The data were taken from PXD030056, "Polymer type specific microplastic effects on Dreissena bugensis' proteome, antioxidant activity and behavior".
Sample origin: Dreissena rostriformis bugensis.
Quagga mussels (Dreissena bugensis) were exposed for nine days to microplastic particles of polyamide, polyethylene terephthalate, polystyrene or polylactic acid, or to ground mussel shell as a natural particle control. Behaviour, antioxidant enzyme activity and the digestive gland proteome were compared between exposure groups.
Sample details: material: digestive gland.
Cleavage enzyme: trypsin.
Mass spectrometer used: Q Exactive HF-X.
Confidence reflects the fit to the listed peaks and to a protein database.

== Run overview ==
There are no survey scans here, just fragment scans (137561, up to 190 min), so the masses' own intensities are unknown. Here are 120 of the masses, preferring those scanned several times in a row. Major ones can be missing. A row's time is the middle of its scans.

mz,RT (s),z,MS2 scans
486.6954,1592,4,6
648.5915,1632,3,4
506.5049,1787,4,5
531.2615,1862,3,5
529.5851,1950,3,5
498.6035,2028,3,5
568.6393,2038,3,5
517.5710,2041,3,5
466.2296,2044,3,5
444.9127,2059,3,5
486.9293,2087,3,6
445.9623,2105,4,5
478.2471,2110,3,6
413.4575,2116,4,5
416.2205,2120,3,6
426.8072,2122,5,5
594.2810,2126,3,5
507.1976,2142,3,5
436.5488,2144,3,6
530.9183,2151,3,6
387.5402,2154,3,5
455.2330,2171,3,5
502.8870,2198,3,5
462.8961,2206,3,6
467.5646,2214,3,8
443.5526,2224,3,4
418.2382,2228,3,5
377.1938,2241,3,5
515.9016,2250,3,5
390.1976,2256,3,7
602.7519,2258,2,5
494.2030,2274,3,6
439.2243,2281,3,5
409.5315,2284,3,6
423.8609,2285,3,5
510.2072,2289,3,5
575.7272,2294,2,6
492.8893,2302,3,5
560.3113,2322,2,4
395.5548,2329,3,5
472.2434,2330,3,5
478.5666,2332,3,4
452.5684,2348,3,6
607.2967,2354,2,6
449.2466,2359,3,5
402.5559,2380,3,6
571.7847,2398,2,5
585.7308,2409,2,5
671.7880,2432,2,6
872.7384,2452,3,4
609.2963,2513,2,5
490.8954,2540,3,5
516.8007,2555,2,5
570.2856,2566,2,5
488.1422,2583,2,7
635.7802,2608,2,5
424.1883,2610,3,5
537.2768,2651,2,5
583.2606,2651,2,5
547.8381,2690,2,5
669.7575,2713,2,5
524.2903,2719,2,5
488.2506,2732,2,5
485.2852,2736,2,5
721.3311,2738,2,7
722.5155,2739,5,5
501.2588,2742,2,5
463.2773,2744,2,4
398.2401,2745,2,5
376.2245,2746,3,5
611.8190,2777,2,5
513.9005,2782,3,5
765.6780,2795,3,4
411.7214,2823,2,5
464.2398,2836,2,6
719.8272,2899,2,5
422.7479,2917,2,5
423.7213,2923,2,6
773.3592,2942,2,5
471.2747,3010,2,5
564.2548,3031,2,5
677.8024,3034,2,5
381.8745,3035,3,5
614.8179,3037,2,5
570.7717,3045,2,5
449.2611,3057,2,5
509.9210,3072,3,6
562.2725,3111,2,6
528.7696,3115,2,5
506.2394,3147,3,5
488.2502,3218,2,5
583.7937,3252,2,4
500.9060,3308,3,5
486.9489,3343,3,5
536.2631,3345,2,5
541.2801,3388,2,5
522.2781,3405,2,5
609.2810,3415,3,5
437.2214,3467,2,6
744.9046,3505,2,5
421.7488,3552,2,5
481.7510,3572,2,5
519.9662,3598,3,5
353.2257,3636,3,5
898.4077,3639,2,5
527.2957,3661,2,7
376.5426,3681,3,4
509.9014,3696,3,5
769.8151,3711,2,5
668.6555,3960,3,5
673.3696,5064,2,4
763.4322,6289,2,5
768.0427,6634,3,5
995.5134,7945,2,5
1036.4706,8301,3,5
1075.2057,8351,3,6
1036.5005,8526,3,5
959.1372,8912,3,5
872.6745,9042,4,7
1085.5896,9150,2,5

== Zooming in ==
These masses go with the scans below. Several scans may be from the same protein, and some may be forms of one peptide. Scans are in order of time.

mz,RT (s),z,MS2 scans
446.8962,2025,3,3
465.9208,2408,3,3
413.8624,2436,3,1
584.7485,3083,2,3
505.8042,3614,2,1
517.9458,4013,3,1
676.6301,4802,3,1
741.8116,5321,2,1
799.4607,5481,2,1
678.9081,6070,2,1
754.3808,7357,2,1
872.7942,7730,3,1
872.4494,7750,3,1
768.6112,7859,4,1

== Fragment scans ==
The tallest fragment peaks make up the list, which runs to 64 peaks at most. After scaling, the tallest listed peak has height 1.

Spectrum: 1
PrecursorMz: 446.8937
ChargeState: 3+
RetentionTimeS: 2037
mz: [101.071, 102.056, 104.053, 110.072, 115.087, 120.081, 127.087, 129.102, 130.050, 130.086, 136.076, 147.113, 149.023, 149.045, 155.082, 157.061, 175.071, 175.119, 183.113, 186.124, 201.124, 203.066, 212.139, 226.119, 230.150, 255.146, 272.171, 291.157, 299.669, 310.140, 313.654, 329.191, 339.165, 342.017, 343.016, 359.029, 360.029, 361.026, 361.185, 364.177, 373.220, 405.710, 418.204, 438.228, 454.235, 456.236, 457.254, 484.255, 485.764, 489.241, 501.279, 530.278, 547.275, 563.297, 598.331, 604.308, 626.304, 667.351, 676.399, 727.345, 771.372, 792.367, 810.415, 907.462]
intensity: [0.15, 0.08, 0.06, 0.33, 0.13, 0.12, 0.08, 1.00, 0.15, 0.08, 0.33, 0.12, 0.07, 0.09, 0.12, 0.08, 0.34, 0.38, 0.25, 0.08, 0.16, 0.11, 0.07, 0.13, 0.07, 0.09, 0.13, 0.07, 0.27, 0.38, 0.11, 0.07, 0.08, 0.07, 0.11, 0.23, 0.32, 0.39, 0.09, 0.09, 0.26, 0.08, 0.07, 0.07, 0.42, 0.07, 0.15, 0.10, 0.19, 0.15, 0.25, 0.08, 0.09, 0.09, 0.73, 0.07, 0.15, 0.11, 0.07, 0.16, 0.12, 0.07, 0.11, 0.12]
Peptide call: DSTKPPDPQTPR (confidence 0.99)
Protein: HTH La-type RNA-binding domain-containing protein (DPMN_108670, A0A9D4QLF6, Dreissena polymorpha)
Assignments: 598.331 -> y5 | 454.235 -> y8 2+ | 175.119 -> y1 | 310.140 -> int(PPD) | 175.071 -> a2 | 299.669 -> y5 2+ | 373.220 -> y3 | 501.279 -> y4 | 101.071 -> Q immonium | 272.171 -> y2 | 907.462 -> y8 | 810.415 -> y7 | 203.066 -> b2 | 484.255 -> y4-NH3 | 255.146 -> y2-NH3 | 405.710 -> y7 2+ | 291.157 -> y5-NH3 2+

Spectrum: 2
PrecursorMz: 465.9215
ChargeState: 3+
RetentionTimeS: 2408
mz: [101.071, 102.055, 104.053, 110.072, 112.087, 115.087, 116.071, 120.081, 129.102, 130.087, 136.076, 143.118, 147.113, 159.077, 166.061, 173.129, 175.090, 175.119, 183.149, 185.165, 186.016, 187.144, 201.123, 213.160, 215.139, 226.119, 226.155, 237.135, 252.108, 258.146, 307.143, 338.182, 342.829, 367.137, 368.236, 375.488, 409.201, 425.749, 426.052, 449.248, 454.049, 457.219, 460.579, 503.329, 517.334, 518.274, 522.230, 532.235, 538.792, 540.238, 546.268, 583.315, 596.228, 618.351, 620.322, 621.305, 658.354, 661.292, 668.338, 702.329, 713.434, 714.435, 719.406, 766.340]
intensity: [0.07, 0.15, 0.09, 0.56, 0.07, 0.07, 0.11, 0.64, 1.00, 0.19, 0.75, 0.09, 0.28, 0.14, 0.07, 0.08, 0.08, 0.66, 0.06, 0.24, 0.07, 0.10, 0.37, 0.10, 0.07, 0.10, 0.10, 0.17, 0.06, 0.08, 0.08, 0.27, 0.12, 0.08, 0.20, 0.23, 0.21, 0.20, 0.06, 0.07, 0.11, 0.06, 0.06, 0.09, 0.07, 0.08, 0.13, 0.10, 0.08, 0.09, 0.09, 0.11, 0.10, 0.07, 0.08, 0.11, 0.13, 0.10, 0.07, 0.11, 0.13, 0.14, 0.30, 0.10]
Peptide call: RYPEDRLPPPR (confidence 0.99)
Protein: RRM domain-containing protein (DPMN_101506, A0A9D4LIW2, Dreissena polymorpha)
Assignments: 136.076 -> Y immonium | 175.119 -> y1 | 409.201 -> b6 2+ | 368.236 -> y6 2+ | 425.749 -> y7 2+ | 102.055 -> E immonium | 661.292 -> b5 | 546.268 -> b4 | 518.274 -> a4 | 538.792 -> y9 2+ | 620.322 -> y10 2+ | 112.087 -> R-NH3 immonium | 449.248 -> y4-NH3

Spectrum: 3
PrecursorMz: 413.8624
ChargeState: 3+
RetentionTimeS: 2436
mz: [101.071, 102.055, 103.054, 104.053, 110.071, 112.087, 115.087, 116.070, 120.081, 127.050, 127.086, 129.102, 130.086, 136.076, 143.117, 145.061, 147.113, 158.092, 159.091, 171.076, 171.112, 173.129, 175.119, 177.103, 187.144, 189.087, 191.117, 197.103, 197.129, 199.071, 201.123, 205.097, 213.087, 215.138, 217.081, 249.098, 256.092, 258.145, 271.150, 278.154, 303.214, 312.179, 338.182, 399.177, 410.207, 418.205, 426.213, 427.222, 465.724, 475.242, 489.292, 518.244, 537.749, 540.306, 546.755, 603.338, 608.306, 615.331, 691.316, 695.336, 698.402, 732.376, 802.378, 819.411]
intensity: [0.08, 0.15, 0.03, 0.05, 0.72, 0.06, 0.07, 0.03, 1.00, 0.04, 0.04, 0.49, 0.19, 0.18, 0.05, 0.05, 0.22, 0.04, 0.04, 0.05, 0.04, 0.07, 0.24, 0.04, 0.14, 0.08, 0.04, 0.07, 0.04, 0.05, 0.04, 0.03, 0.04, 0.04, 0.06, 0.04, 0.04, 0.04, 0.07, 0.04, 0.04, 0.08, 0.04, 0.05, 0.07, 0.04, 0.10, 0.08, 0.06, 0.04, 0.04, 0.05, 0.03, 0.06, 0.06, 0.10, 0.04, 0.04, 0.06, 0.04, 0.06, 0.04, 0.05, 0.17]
Peptide call: FGSESENWRK (confidence 0.99)
Protein: HTH La-type RNA-binding domain-containing protein (DPMN_108670, A0A9D4QLF6, Dreissena polymorpha)
Assignments: 120.081 -> F immonium | 129.102 -> y1-H2O | 147.113 -> y1 | 130.086 -> y1-NH3 | 819.411 -> y6 | 102.055 -> E immonium | 603.338 -> y4 | 410.207 -> y6 2+ | 546.755 -> y9 2+ | 112.087 -> R-NH3 immonium | 465.724 -> y7-H2O 2+ | 802.378 -> y6-NH3 | 518.244 -> y8 2+ | 489.292 -> y3 | 732.376 -> y5 | 177.103 -> a2 | 159.091 -> W immonium | 303.214 -> y2 | 537.749 -> y9-H2O 2+ | 205.097 -> b2

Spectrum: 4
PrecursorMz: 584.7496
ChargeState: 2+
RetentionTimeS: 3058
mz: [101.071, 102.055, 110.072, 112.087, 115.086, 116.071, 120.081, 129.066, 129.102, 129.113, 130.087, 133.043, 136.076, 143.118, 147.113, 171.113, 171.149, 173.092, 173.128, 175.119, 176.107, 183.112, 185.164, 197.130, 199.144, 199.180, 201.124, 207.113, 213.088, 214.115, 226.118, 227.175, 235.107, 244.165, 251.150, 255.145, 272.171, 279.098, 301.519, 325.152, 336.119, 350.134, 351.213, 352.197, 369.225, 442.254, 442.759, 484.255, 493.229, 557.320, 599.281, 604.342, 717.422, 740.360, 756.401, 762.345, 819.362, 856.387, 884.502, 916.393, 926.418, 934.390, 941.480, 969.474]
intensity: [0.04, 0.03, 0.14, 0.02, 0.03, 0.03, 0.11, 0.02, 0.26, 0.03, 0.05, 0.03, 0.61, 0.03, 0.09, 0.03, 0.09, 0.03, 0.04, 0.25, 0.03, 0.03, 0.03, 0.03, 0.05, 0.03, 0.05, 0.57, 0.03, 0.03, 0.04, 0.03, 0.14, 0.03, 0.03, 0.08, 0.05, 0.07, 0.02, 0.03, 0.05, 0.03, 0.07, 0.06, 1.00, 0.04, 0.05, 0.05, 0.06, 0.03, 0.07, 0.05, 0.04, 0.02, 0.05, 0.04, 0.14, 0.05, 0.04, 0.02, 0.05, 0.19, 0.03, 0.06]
Peptide call: AYDGYDDPPR (confidence 0.99)
Protein: RRM domain-containing protein (DPMN_101506, A0A9D4LIW2, Dreissena polymorpha)
Assignments: 369.225 -> y3 | 136.076 -> Y immonium | 207.113 -> a2 | 175.119 -> y1 | 934.390 -> y8 | 235.107 -> b2 | 819.362 -> y7 | 255.145 -> y2-NH3 | 279.098 -> int(YD) | 599.281 -> y5 | 351.213 -> y3-H2O | 352.197 -> y3-NH3 | 484.255 -> y4 | 336.119 -> int(YDG) | 272.171 -> y2 | 762.345 -> y6 | 350.134 -> b3 | 213.088 -> int(DP) | 129.113 -> R immonium | 112.087 -> R-NH3 immonium

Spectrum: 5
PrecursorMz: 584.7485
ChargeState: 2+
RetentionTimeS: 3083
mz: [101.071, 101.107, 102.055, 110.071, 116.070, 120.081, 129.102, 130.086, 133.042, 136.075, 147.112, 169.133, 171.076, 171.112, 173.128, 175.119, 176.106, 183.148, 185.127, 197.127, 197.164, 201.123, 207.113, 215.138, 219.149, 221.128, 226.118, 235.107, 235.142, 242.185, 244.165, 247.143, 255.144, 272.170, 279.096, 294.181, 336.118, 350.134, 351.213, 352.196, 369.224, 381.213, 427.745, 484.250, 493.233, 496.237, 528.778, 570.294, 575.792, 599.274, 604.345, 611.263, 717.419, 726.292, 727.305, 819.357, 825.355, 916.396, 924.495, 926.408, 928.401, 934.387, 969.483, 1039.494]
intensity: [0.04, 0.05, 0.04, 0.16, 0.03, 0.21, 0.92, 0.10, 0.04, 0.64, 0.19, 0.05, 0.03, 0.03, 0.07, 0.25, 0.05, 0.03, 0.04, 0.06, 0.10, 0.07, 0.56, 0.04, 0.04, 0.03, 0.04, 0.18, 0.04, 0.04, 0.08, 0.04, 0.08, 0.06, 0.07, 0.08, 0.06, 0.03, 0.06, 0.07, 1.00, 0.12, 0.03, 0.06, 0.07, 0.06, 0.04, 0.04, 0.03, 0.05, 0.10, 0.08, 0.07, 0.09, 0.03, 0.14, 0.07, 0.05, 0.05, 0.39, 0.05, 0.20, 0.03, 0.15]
The same precursor as scan 4 and at about the same time. Shared peaks include that scan's b3, y1, y2, y3, y4, y5, y7 and y8.
Peptide call: AYDGYDDPPR (confidence 0.99)
Protein: RRM domain-containing protein (DPMN_101506, A0A9D4LIW2, Dreissena polymorpha)
Assignments: 369.224 -> y3 | 136.075 -> Y immonium | 207.113 -> a2 | 175.119 -> y1 | 934.387 -> y8 | 235.107 -> b2 | 819.357 -> y7 | 255.144 -> y2-NH3 | 352.196 -> y3-NH3 | 279.096 -> int(YD) | 336.118 -> int(YDG) | 484.250 -> y4 | 351.213 -> y3-H2O | 272.170 -> y2 | 599.274 -> y5 | 350.134 -> b3

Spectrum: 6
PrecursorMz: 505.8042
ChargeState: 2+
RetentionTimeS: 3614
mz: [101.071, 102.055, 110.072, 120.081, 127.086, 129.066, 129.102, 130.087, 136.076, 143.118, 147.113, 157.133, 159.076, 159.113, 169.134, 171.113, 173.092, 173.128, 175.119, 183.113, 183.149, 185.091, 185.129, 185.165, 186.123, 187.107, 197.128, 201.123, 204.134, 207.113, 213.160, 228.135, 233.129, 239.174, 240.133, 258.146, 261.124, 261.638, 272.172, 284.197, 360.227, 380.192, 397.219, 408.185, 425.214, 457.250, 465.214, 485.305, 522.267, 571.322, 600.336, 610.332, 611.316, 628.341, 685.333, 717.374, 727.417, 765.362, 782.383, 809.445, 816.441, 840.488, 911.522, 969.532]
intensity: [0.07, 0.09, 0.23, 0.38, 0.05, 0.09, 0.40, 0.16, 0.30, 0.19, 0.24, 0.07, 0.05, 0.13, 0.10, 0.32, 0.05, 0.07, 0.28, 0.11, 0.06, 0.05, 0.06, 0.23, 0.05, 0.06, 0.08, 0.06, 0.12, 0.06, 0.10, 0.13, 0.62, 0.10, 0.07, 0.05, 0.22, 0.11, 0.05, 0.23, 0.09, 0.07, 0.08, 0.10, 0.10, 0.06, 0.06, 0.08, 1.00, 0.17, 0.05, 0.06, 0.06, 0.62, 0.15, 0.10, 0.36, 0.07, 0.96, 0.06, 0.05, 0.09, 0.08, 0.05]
Peptide call: VAIVGPNGVGK (confidence 0.99)
Protein: ATP-binding cassette sub-family F member 1 (DPMN_150046, A0A9D4FCQ6, Dreissena polymorpha)
Assignments: 628.341 -> y7 | 129.102 -> y1-H2O | 727.417 -> y8 | 171.113 -> b2 | 147.113 -> y1 | 284.197 -> b3 | 143.118 -> a2 | 571.322 -> y6 | 130.087 -> y1-NH3 | 204.134 -> y2 | 425.214 -> int(PNGVG) | 360.227 -> y4 | 840.488 -> y9 | 911.522 -> y10 | 611.316 -> y7-NH3 | 187.107 -> y2-NH3 | 186.123 -> y2-H2O

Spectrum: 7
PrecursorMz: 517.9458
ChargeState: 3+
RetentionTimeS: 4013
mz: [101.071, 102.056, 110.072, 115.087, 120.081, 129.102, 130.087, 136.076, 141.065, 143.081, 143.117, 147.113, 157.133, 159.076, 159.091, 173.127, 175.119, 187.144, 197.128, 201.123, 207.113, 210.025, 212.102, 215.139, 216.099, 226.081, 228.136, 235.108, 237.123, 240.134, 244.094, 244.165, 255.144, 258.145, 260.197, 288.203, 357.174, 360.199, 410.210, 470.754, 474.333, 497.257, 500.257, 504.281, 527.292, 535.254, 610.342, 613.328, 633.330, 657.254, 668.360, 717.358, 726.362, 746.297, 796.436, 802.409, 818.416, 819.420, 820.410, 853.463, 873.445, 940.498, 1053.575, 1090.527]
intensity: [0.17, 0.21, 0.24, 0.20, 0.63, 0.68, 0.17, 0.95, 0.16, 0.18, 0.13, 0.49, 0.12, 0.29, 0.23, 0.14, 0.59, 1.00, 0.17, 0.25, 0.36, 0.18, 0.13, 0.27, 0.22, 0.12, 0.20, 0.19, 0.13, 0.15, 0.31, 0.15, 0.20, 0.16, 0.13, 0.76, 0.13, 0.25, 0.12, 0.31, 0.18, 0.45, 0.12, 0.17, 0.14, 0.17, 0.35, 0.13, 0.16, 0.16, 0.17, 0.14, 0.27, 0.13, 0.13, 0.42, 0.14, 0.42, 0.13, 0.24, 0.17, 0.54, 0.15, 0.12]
Peptide call: AAINELSGSVIHGQR (confidence 0.99)
Protein: RRM domain-containing protein (DPMN_101506, A0A9D4LIW2, Dreissena polymorpha)
Assignments: 175.119 -> y1 | 940.498 -> y9 | 497.257 -> y4 | 610.342 -> y5 | 470.754 -> y9 2+ | 360.199 -> y3 | 853.463 -> y8 | 110.072 -> H immonium | 102.056 -> E immonium | 115.087 -> a2 | 143.081 -> b2 | 101.071 -> Q immonium | 258.145 -> int(LSG) | 240.134 -> int(LSG-H2O) | 1053.575 -> y10 | 527.292 -> y10 2+ | 796.436 -> y7 | 357.174 -> int(INE)

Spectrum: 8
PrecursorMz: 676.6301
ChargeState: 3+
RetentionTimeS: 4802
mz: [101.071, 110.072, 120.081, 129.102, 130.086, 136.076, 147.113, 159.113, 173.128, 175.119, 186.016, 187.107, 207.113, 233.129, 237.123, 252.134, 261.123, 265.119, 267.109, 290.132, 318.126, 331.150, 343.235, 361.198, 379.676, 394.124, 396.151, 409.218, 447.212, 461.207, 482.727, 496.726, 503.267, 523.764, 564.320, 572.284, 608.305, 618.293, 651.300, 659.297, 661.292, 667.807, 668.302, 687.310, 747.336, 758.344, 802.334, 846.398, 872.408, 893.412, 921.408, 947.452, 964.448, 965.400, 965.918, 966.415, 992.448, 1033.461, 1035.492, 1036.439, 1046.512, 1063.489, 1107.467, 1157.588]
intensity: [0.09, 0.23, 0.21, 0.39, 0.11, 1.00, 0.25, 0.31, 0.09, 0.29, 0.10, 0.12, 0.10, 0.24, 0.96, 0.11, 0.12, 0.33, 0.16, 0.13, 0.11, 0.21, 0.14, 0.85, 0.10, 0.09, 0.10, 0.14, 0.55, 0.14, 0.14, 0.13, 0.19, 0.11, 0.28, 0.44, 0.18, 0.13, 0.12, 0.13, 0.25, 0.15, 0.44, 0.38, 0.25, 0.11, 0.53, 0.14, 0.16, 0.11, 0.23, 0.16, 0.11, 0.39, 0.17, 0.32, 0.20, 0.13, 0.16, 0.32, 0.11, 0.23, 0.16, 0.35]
Peptide call: PYERDPYAAYDDYYAR (confidence 0.99)
Protein: RRM domain-containing protein (DPMN_101506, A0A9D4LIW2, Dreissena polymorpha)
Assignments: 136.076 -> Y immonium | 802.334 -> y6 | 572.284 -> y4 | 965.400 -> y7 | 687.310 -> y5 | 1036.439 -> y8 | 966.415 -> y15 2+ 13C | 175.119 -> y1 | 661.292 -> b5 | 233.129 -> a2 | 1063.489 -> b9 | 921.408 -> b7 | 331.150 -> b5 2+ | 992.448 -> b8 | 965.918 -> y15 2+ | 1107.467 -> y9 | 1035.492 -> a9 | 409.218 -> y3 | 461.207 -> b7 2+ | 496.726 -> b8 2+ | 261.123 -> b2 | 758.344 -> b6 | 964.448 -> a8 | 893.412 -> a7 | 379.676 -> b6 2+ | 394.124 -> int(YDD)

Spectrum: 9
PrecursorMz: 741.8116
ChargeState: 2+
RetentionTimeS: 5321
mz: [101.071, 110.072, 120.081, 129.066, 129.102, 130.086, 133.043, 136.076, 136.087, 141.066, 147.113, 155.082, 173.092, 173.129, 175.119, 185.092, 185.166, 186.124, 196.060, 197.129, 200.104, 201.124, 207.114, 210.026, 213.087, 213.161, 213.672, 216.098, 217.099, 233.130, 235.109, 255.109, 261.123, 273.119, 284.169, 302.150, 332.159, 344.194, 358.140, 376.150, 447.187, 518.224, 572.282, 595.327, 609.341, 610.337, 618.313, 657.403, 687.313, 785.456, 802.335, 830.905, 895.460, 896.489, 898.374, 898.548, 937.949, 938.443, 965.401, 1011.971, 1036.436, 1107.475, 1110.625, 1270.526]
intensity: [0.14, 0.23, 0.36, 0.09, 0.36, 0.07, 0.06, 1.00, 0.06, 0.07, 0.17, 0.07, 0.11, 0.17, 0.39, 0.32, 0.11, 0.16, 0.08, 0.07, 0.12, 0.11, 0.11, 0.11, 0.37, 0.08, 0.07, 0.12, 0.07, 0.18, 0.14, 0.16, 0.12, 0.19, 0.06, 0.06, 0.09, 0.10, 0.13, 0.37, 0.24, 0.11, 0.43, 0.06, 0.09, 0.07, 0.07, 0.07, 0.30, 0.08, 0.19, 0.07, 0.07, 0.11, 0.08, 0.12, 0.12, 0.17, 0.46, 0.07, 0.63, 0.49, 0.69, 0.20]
Relative to scan 8, this peptide measures about 545.26 Da lighter. Recurring here: that scan's y1, y4, y5, y6, y7, y8 and y9. Moved by the same mass: scan 8's b6 to 213.087 (b2 here), b7 to 376.150 (b3 here), b8 to 447.187 (b4 here), b9 to 518.224 (b5 here).
Peptide call: DPYAAYDDYYAR (confidence 0.99)
Protein: RRM domain-containing protein (DPMN_101506, A0A9D4LIW2, Dreissena polymorpha)
Assignments: 136.076 -> Y immonium | 1036.436 -> y8 | 1107.475 -> y9 | 965.401 -> y7 | 572.282 -> y4 | 175.119 -> y1 | 376.150 -> b3 | 213.087 -> b2 | 185.092 -> a2 | 687.313 -> y5 | 447.187 -> b4 | 1270.526 -> y10 | 802.335 -> y6 | 233.130 -> int(PY-CO) | 235.109 -> int(YA) | 358.140 -> b3-H2O | 261.123 -> int(PY) | 207.114 -> int(YA-CO) | 518.224 -> b5 | 332.159 -> int(PYA)

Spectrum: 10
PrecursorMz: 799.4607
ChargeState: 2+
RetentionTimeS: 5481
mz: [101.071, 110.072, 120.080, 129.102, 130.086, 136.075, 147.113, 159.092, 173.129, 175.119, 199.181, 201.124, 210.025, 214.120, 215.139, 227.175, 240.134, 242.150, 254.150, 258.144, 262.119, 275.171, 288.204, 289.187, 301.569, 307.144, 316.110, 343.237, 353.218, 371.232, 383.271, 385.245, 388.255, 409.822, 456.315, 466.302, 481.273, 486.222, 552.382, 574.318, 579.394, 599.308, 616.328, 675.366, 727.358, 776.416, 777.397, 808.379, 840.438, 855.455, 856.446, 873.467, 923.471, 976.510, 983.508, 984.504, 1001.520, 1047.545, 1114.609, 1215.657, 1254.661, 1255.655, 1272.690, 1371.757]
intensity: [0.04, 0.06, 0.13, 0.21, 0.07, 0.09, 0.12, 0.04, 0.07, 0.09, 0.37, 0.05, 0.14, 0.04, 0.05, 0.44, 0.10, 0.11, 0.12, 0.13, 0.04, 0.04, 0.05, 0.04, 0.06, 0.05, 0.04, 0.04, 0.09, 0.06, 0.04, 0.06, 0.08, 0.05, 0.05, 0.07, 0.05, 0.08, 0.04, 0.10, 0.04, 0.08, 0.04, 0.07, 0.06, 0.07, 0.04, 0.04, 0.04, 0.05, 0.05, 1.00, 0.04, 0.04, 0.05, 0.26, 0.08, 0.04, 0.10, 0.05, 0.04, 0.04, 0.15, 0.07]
Peptide call: LLVGTLQPTTGELQK (confidence 0.99)
Protein: ATP-binding cassette sub-family F member 1 (DPMN_150046, A0A9D4FCQ6, Dreissena polymorpha)
Assignments: 873.467 -> y8 | 227.175 -> b2 | 199.181 -> a2 | 984.504 -> y9-NH3 | 129.102 -> y1-H2O | 1272.690 -> y12 | 258.144 -> y2-NH3 | 147.113 -> y1 | 242.150 -> int(LQ) | 574.318 -> y5 | 1114.609 -> y10 | 486.222 -> int(PTTGE) | 388.255 -> y3 | 599.308 -> int(PTTGEL) | 1001.520 -> y9 | 1371.757 -> y13 | 466.302 -> b5-H2O | 675.366 -> y6 | 130.086 -> y1-NH3 | 776.416 -> y7 | 371.232 -> y3-NH3 | 215.139 -> int(TL) | 1215.657 -> y11 | 983.508 -> y9-H2O | 855.455 -> y8-H2O | 856.446 -> y8-NH3 | 101.071 -> Q immonium | 1255.655 -> y12-NH3 | 275.171 -> y2 | 1254.661 -> y12-H2O

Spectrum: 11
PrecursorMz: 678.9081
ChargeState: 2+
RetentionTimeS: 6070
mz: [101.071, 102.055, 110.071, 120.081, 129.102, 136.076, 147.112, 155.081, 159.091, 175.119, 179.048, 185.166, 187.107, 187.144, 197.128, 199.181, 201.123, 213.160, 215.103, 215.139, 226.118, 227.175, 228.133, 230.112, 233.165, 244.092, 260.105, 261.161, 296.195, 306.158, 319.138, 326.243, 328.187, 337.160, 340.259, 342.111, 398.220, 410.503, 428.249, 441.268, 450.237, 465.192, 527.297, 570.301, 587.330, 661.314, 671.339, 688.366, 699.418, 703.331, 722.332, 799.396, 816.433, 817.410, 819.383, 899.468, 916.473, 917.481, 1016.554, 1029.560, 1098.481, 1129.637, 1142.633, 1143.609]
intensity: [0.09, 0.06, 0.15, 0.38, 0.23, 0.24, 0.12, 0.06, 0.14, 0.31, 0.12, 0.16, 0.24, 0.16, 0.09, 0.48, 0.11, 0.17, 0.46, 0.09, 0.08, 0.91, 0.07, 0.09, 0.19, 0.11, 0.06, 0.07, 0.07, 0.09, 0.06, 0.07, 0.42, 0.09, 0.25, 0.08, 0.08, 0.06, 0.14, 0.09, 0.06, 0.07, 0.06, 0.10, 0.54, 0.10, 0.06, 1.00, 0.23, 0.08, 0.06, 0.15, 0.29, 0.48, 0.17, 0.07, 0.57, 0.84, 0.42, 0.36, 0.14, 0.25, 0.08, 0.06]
Peptide call: ILIVTQTPPAFR isolated at M+1 (confidence 0.99)
Protein: HTH La-type RNA-binding domain-containing protein (DPMN_108670, A0A9D4QLF6, Dreissena polymorpha)
Assignments: 227.175 -> b2 | 917.481 -> y8 | 587.330 -> y5 | 199.181 -> a2 | 1016.554 -> y9 | 120.081 -> F immonium | 175.119 -> y1 | 816.433 -> y7 | 340.259 -> b3 | 1129.637 -> y10 | 213.160 -> int(IV) | 185.166 -> int(IV-CO) | 201.123 -> int(VT) | 570.301 -> y5-NH3 | 230.112 -> int(TQ) | 101.071 -> Q immonium | 326.243 -> int(LIV) | 899.468 -> y8-H2O | 450.237 -> y8-H2O 2+

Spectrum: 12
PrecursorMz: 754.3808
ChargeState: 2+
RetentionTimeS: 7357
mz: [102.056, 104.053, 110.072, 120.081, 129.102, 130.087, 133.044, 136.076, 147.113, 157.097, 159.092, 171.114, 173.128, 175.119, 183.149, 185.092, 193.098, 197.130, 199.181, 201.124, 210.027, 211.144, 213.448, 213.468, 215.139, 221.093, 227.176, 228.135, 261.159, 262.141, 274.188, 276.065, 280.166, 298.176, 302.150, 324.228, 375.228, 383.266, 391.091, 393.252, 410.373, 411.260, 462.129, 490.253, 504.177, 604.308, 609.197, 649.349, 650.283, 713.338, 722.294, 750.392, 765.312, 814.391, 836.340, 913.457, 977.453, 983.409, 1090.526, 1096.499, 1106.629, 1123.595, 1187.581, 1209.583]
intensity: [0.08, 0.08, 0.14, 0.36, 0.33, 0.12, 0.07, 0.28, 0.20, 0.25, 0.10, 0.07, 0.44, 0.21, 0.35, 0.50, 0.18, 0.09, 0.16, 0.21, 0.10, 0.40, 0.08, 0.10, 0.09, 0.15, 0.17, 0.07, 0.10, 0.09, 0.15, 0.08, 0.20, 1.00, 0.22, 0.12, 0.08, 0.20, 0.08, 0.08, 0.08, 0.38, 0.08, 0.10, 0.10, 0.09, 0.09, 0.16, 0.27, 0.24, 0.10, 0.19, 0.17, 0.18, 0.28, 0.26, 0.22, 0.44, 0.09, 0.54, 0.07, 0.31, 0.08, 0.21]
Peptide call: none found

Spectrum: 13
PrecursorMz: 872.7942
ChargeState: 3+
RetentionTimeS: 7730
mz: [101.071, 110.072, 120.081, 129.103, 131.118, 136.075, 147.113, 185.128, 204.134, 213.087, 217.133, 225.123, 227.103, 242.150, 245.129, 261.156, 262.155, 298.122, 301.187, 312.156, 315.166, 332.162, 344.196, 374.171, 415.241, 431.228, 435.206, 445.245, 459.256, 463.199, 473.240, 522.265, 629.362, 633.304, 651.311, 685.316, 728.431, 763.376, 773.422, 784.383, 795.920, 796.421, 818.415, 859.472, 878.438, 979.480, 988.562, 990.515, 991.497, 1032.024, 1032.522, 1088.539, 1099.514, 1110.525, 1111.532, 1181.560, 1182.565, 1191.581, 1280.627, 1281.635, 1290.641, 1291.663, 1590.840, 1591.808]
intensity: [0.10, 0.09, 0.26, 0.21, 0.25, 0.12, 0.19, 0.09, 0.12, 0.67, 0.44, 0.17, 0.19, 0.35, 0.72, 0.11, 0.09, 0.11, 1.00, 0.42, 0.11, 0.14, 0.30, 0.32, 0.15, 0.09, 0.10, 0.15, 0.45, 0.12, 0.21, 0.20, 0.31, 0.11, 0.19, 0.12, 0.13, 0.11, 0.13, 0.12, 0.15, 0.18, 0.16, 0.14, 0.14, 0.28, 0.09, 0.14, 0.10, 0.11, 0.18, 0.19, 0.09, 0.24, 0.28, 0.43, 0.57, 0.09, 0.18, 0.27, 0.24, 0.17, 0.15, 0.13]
Peptide call: LQPDVPEFVPGQLHADVPEFVPGK isolated at M+1 (confidence 0.90)
Protein: HTH La-type RNA-binding domain-containing protein (DPMN_108670, A0A9D4QLF6, Dreissena polymorpha)
Assignments: 301.187 -> y3 | 312.156 -> int(PDV) | 242.150 -> b2 | 374.171 -> int(PEF) | 344.196 -> int(FVP) | 120.081 -> F immonium | 1290.641 -> b12-NH3 | 129.103 -> y1-H2O | 473.240 -> int(VPEF) | 147.113 -> y1 | 796.421 -> y15 2+ 13C | 1032.522 -> y19 2+ 13C | 225.123 -> b2-NH3 | 1291.663 -> y12-NH3 | 795.920 -> y15 2+ | 1590.840 -> y15 | 773.422 -> y7 | 685.316 -> int(PDVPEF) | 204.134 -> y2 | 1032.024 -> y19 2+ | 101.071 -> Q immonium | 110.072 -> H immonium

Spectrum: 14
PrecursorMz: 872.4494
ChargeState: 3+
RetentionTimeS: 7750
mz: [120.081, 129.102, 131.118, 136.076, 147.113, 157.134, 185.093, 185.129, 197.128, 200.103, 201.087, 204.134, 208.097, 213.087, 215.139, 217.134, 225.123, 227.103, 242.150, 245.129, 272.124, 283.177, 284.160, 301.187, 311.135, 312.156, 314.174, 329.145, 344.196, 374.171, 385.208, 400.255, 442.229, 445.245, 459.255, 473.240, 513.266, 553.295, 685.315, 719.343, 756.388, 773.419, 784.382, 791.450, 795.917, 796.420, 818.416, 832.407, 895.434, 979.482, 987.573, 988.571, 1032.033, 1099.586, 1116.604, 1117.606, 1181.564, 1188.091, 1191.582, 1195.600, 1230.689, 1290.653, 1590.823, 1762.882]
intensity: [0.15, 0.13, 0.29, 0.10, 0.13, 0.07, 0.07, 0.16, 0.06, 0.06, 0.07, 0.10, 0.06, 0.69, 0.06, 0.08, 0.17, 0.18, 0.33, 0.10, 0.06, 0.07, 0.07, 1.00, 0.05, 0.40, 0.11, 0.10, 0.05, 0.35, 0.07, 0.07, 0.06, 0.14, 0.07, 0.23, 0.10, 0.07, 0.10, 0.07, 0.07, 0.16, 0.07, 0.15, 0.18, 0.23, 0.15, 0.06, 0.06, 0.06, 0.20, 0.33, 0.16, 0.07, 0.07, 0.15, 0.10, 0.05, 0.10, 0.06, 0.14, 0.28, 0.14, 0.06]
Peptide call: LQPDVPEFVPGQLHADVPEFVPGK (confidence 0.90)
Protein: HTH La-type RNA-binding domain-containing protein (DPMN_108670, A0A9D4QLF6, Dreissena polymorpha)
Assignments: 301.187 -> y3 | 312.156 -> int(PDV) | 374.171 -> int(PEF) | 242.150 -> b2 | 473.240 -> int(VPEF) | 796.420 -> y15 2+ 13C | 795.917 -> y15 2+ | 225.123 -> b2-NH3 | 1032.033 -> y19 2+ | 773.419 -> y7 | 120.081 -> F immonium | 1590.823 -> y15 | 129.102 -> y1-H2O | 147.113 -> y1 | 204.134 -> y2 | 685.315 -> int(PDVPEF) | 756.388 -> y7-NH3 | 400.255 -> y4 | 284.160 -> y3-NH3 | 283.177 -> y3-H2O | 553.295 -> b5 | 1195.600 -> y11 | 344.196 -> int(FVP)

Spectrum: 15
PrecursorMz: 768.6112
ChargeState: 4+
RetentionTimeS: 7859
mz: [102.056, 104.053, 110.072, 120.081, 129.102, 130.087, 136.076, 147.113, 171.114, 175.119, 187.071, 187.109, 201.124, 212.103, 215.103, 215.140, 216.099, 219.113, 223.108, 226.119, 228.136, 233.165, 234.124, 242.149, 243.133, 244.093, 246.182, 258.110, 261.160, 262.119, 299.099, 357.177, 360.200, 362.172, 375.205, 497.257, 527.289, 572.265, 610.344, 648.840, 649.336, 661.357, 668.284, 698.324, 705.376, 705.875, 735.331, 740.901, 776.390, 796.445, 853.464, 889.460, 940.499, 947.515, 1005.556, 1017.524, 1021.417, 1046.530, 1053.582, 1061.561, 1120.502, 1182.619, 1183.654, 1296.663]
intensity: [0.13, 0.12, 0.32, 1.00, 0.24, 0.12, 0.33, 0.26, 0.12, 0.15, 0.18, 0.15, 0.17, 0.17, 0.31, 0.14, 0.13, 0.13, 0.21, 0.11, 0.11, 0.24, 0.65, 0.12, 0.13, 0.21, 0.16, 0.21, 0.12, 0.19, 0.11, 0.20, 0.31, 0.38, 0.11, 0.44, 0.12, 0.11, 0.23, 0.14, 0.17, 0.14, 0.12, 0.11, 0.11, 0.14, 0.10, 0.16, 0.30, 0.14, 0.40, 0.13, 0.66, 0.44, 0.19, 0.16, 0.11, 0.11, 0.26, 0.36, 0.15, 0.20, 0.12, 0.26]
Relative to scan 7, this peptide measures about 1519.60 Da heavier. Shared peaks include that scan's y3, y4, y5, y7, y8, y9, y10 and y10 2+.
Peptide call: NFGFVHMAN(+0.98)EGEADAAINELSGSVIHGQR (confidence 0.80); or NFGFVHMANEGEADAAINELSGSVIHGQR isolated at M+1 (confidence 0.10); or other (confidence 0.10)
Deamidation and a 13C precursor both add about 1 Da.
Protein: RRM domain-containing protein (DPMN_101506, A0A9D4LIW2, Dreissena polymorpha)
Assignments (top candidate): 120.081 -> F immonium | 940.499 -> y9 | 234.124 -> a2 | 497.257 -> y4 | 853.464 -> y8 | 110.072 -> H immonium | 360.200 -> y3 | 1296.663 -> y12 | 1053.582 -> y10 | 610.344 -> y5 | 258.110 -> int(GEA) | 244.093 -> int(NE) | 1182.619 -> y11 | 357.177 -> int(INE) | 262.119 -> b2 | 187.071 -> int(AN(+0.98)) | 649.336 -> y12 2+ 13C | 201.124 -> int(LS) | 740.901 -> y14 2+ | 187.109 -> int(SV) | 175.119 -> y1 | 705.875 -> y13 2+ 13C | 648.840 -> y12 2+ | 796.445 -> y7 | 215.140 -> int(EL-CO) | 102.056 -> E immonium | 243.133 -> int(EL) | 216.099 -> int(NE-CO) | 527.289 -> y10 2+ | 104.053 -> M immonium | 705.376 -> y13 2+ | 228.136 -> int(IN)

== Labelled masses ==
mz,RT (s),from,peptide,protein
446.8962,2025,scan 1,DSTKPPDPQTPR,HTH La-type RNA-binding domain-containing protein (A0A9D4QLF6)
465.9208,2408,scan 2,RYPEDRLPPPR,RRM domain-containing protein (A0A9D4LIW2)
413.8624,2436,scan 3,FGSESENWRK,HTH La-type RNA-binding domain-containing protein (A0A9D4QLF6)
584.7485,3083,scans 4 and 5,AYDGYDDPPR,RRM domain-containing protein (A0A9D4LIW2)
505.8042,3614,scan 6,VAIVGPNGVGK,ATP-binding cassette sub-family F member 1 (A0A9D4FCQ6)
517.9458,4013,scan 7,AAINELSGSVIHGQR,RRM domain-containing protein (A0A9D4LIW2)
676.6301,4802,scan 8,PYERDPYAAYDDYYAR,RRM domain-containing protein (A0A9D4LIW2)
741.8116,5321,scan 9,DPYAAYDDYYAR,RRM domain-containing protein (A0A9D4LIW2)
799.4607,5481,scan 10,LLVGTLQPTTGELQK,ATP-binding cassette sub-family F member 1 (A0A9D4FCQ6)
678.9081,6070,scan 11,ILIVTQTPPAFR isolated at M+1,HTH La-type RNA-binding domain-containing protein (A0A9D4QLF6)
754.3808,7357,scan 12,unassigned,-
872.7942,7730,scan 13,LQPDVPEFVPGQLHADVPEFVPGK isolated at M+1,HTH La-type RNA-binding domain-containing protein (A0A9D4QLF6)
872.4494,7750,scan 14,LQPDVPEFVPGQLHADVPEFVPGK,HTH La-type RNA-binding domain-containing protein (A0A9D4QLF6)
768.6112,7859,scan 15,NFGFVHMAN(+0.98)EGEADAAINELSGSVIHGQR (uncertain),RRM domain-containing protein (A0A9D4LIW2)

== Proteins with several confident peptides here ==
- Scans 1, 3, 11, 13 and 14: 4 peptides of HTH La-type RNA-binding domain-containing protein (DPMN_108670, A0A9D4QLF6, Dreissena polymorpha). These scans cover residues 248-257, 435-458, 573-584 and 729-740 of its 1121 residues.
- Scans 2, 4, 5, 7, 8, 9 and 15: 6 peptides of RRM domain-containing protein (DPMN_101506, A0A9D4LIW2, Dreissena polymorpha). These scans cover residues 37-65, 128-154 and 216-225 of its 337 residues.
- Scans 6 and 10: 2 peptides of ATP-binding cassette sub-family F member 1 (DPMN_150046, A0A9D4FCQ6, Dreissena polymorpha). These scans cover residues 613-623 and 629-643 of its 808 residues.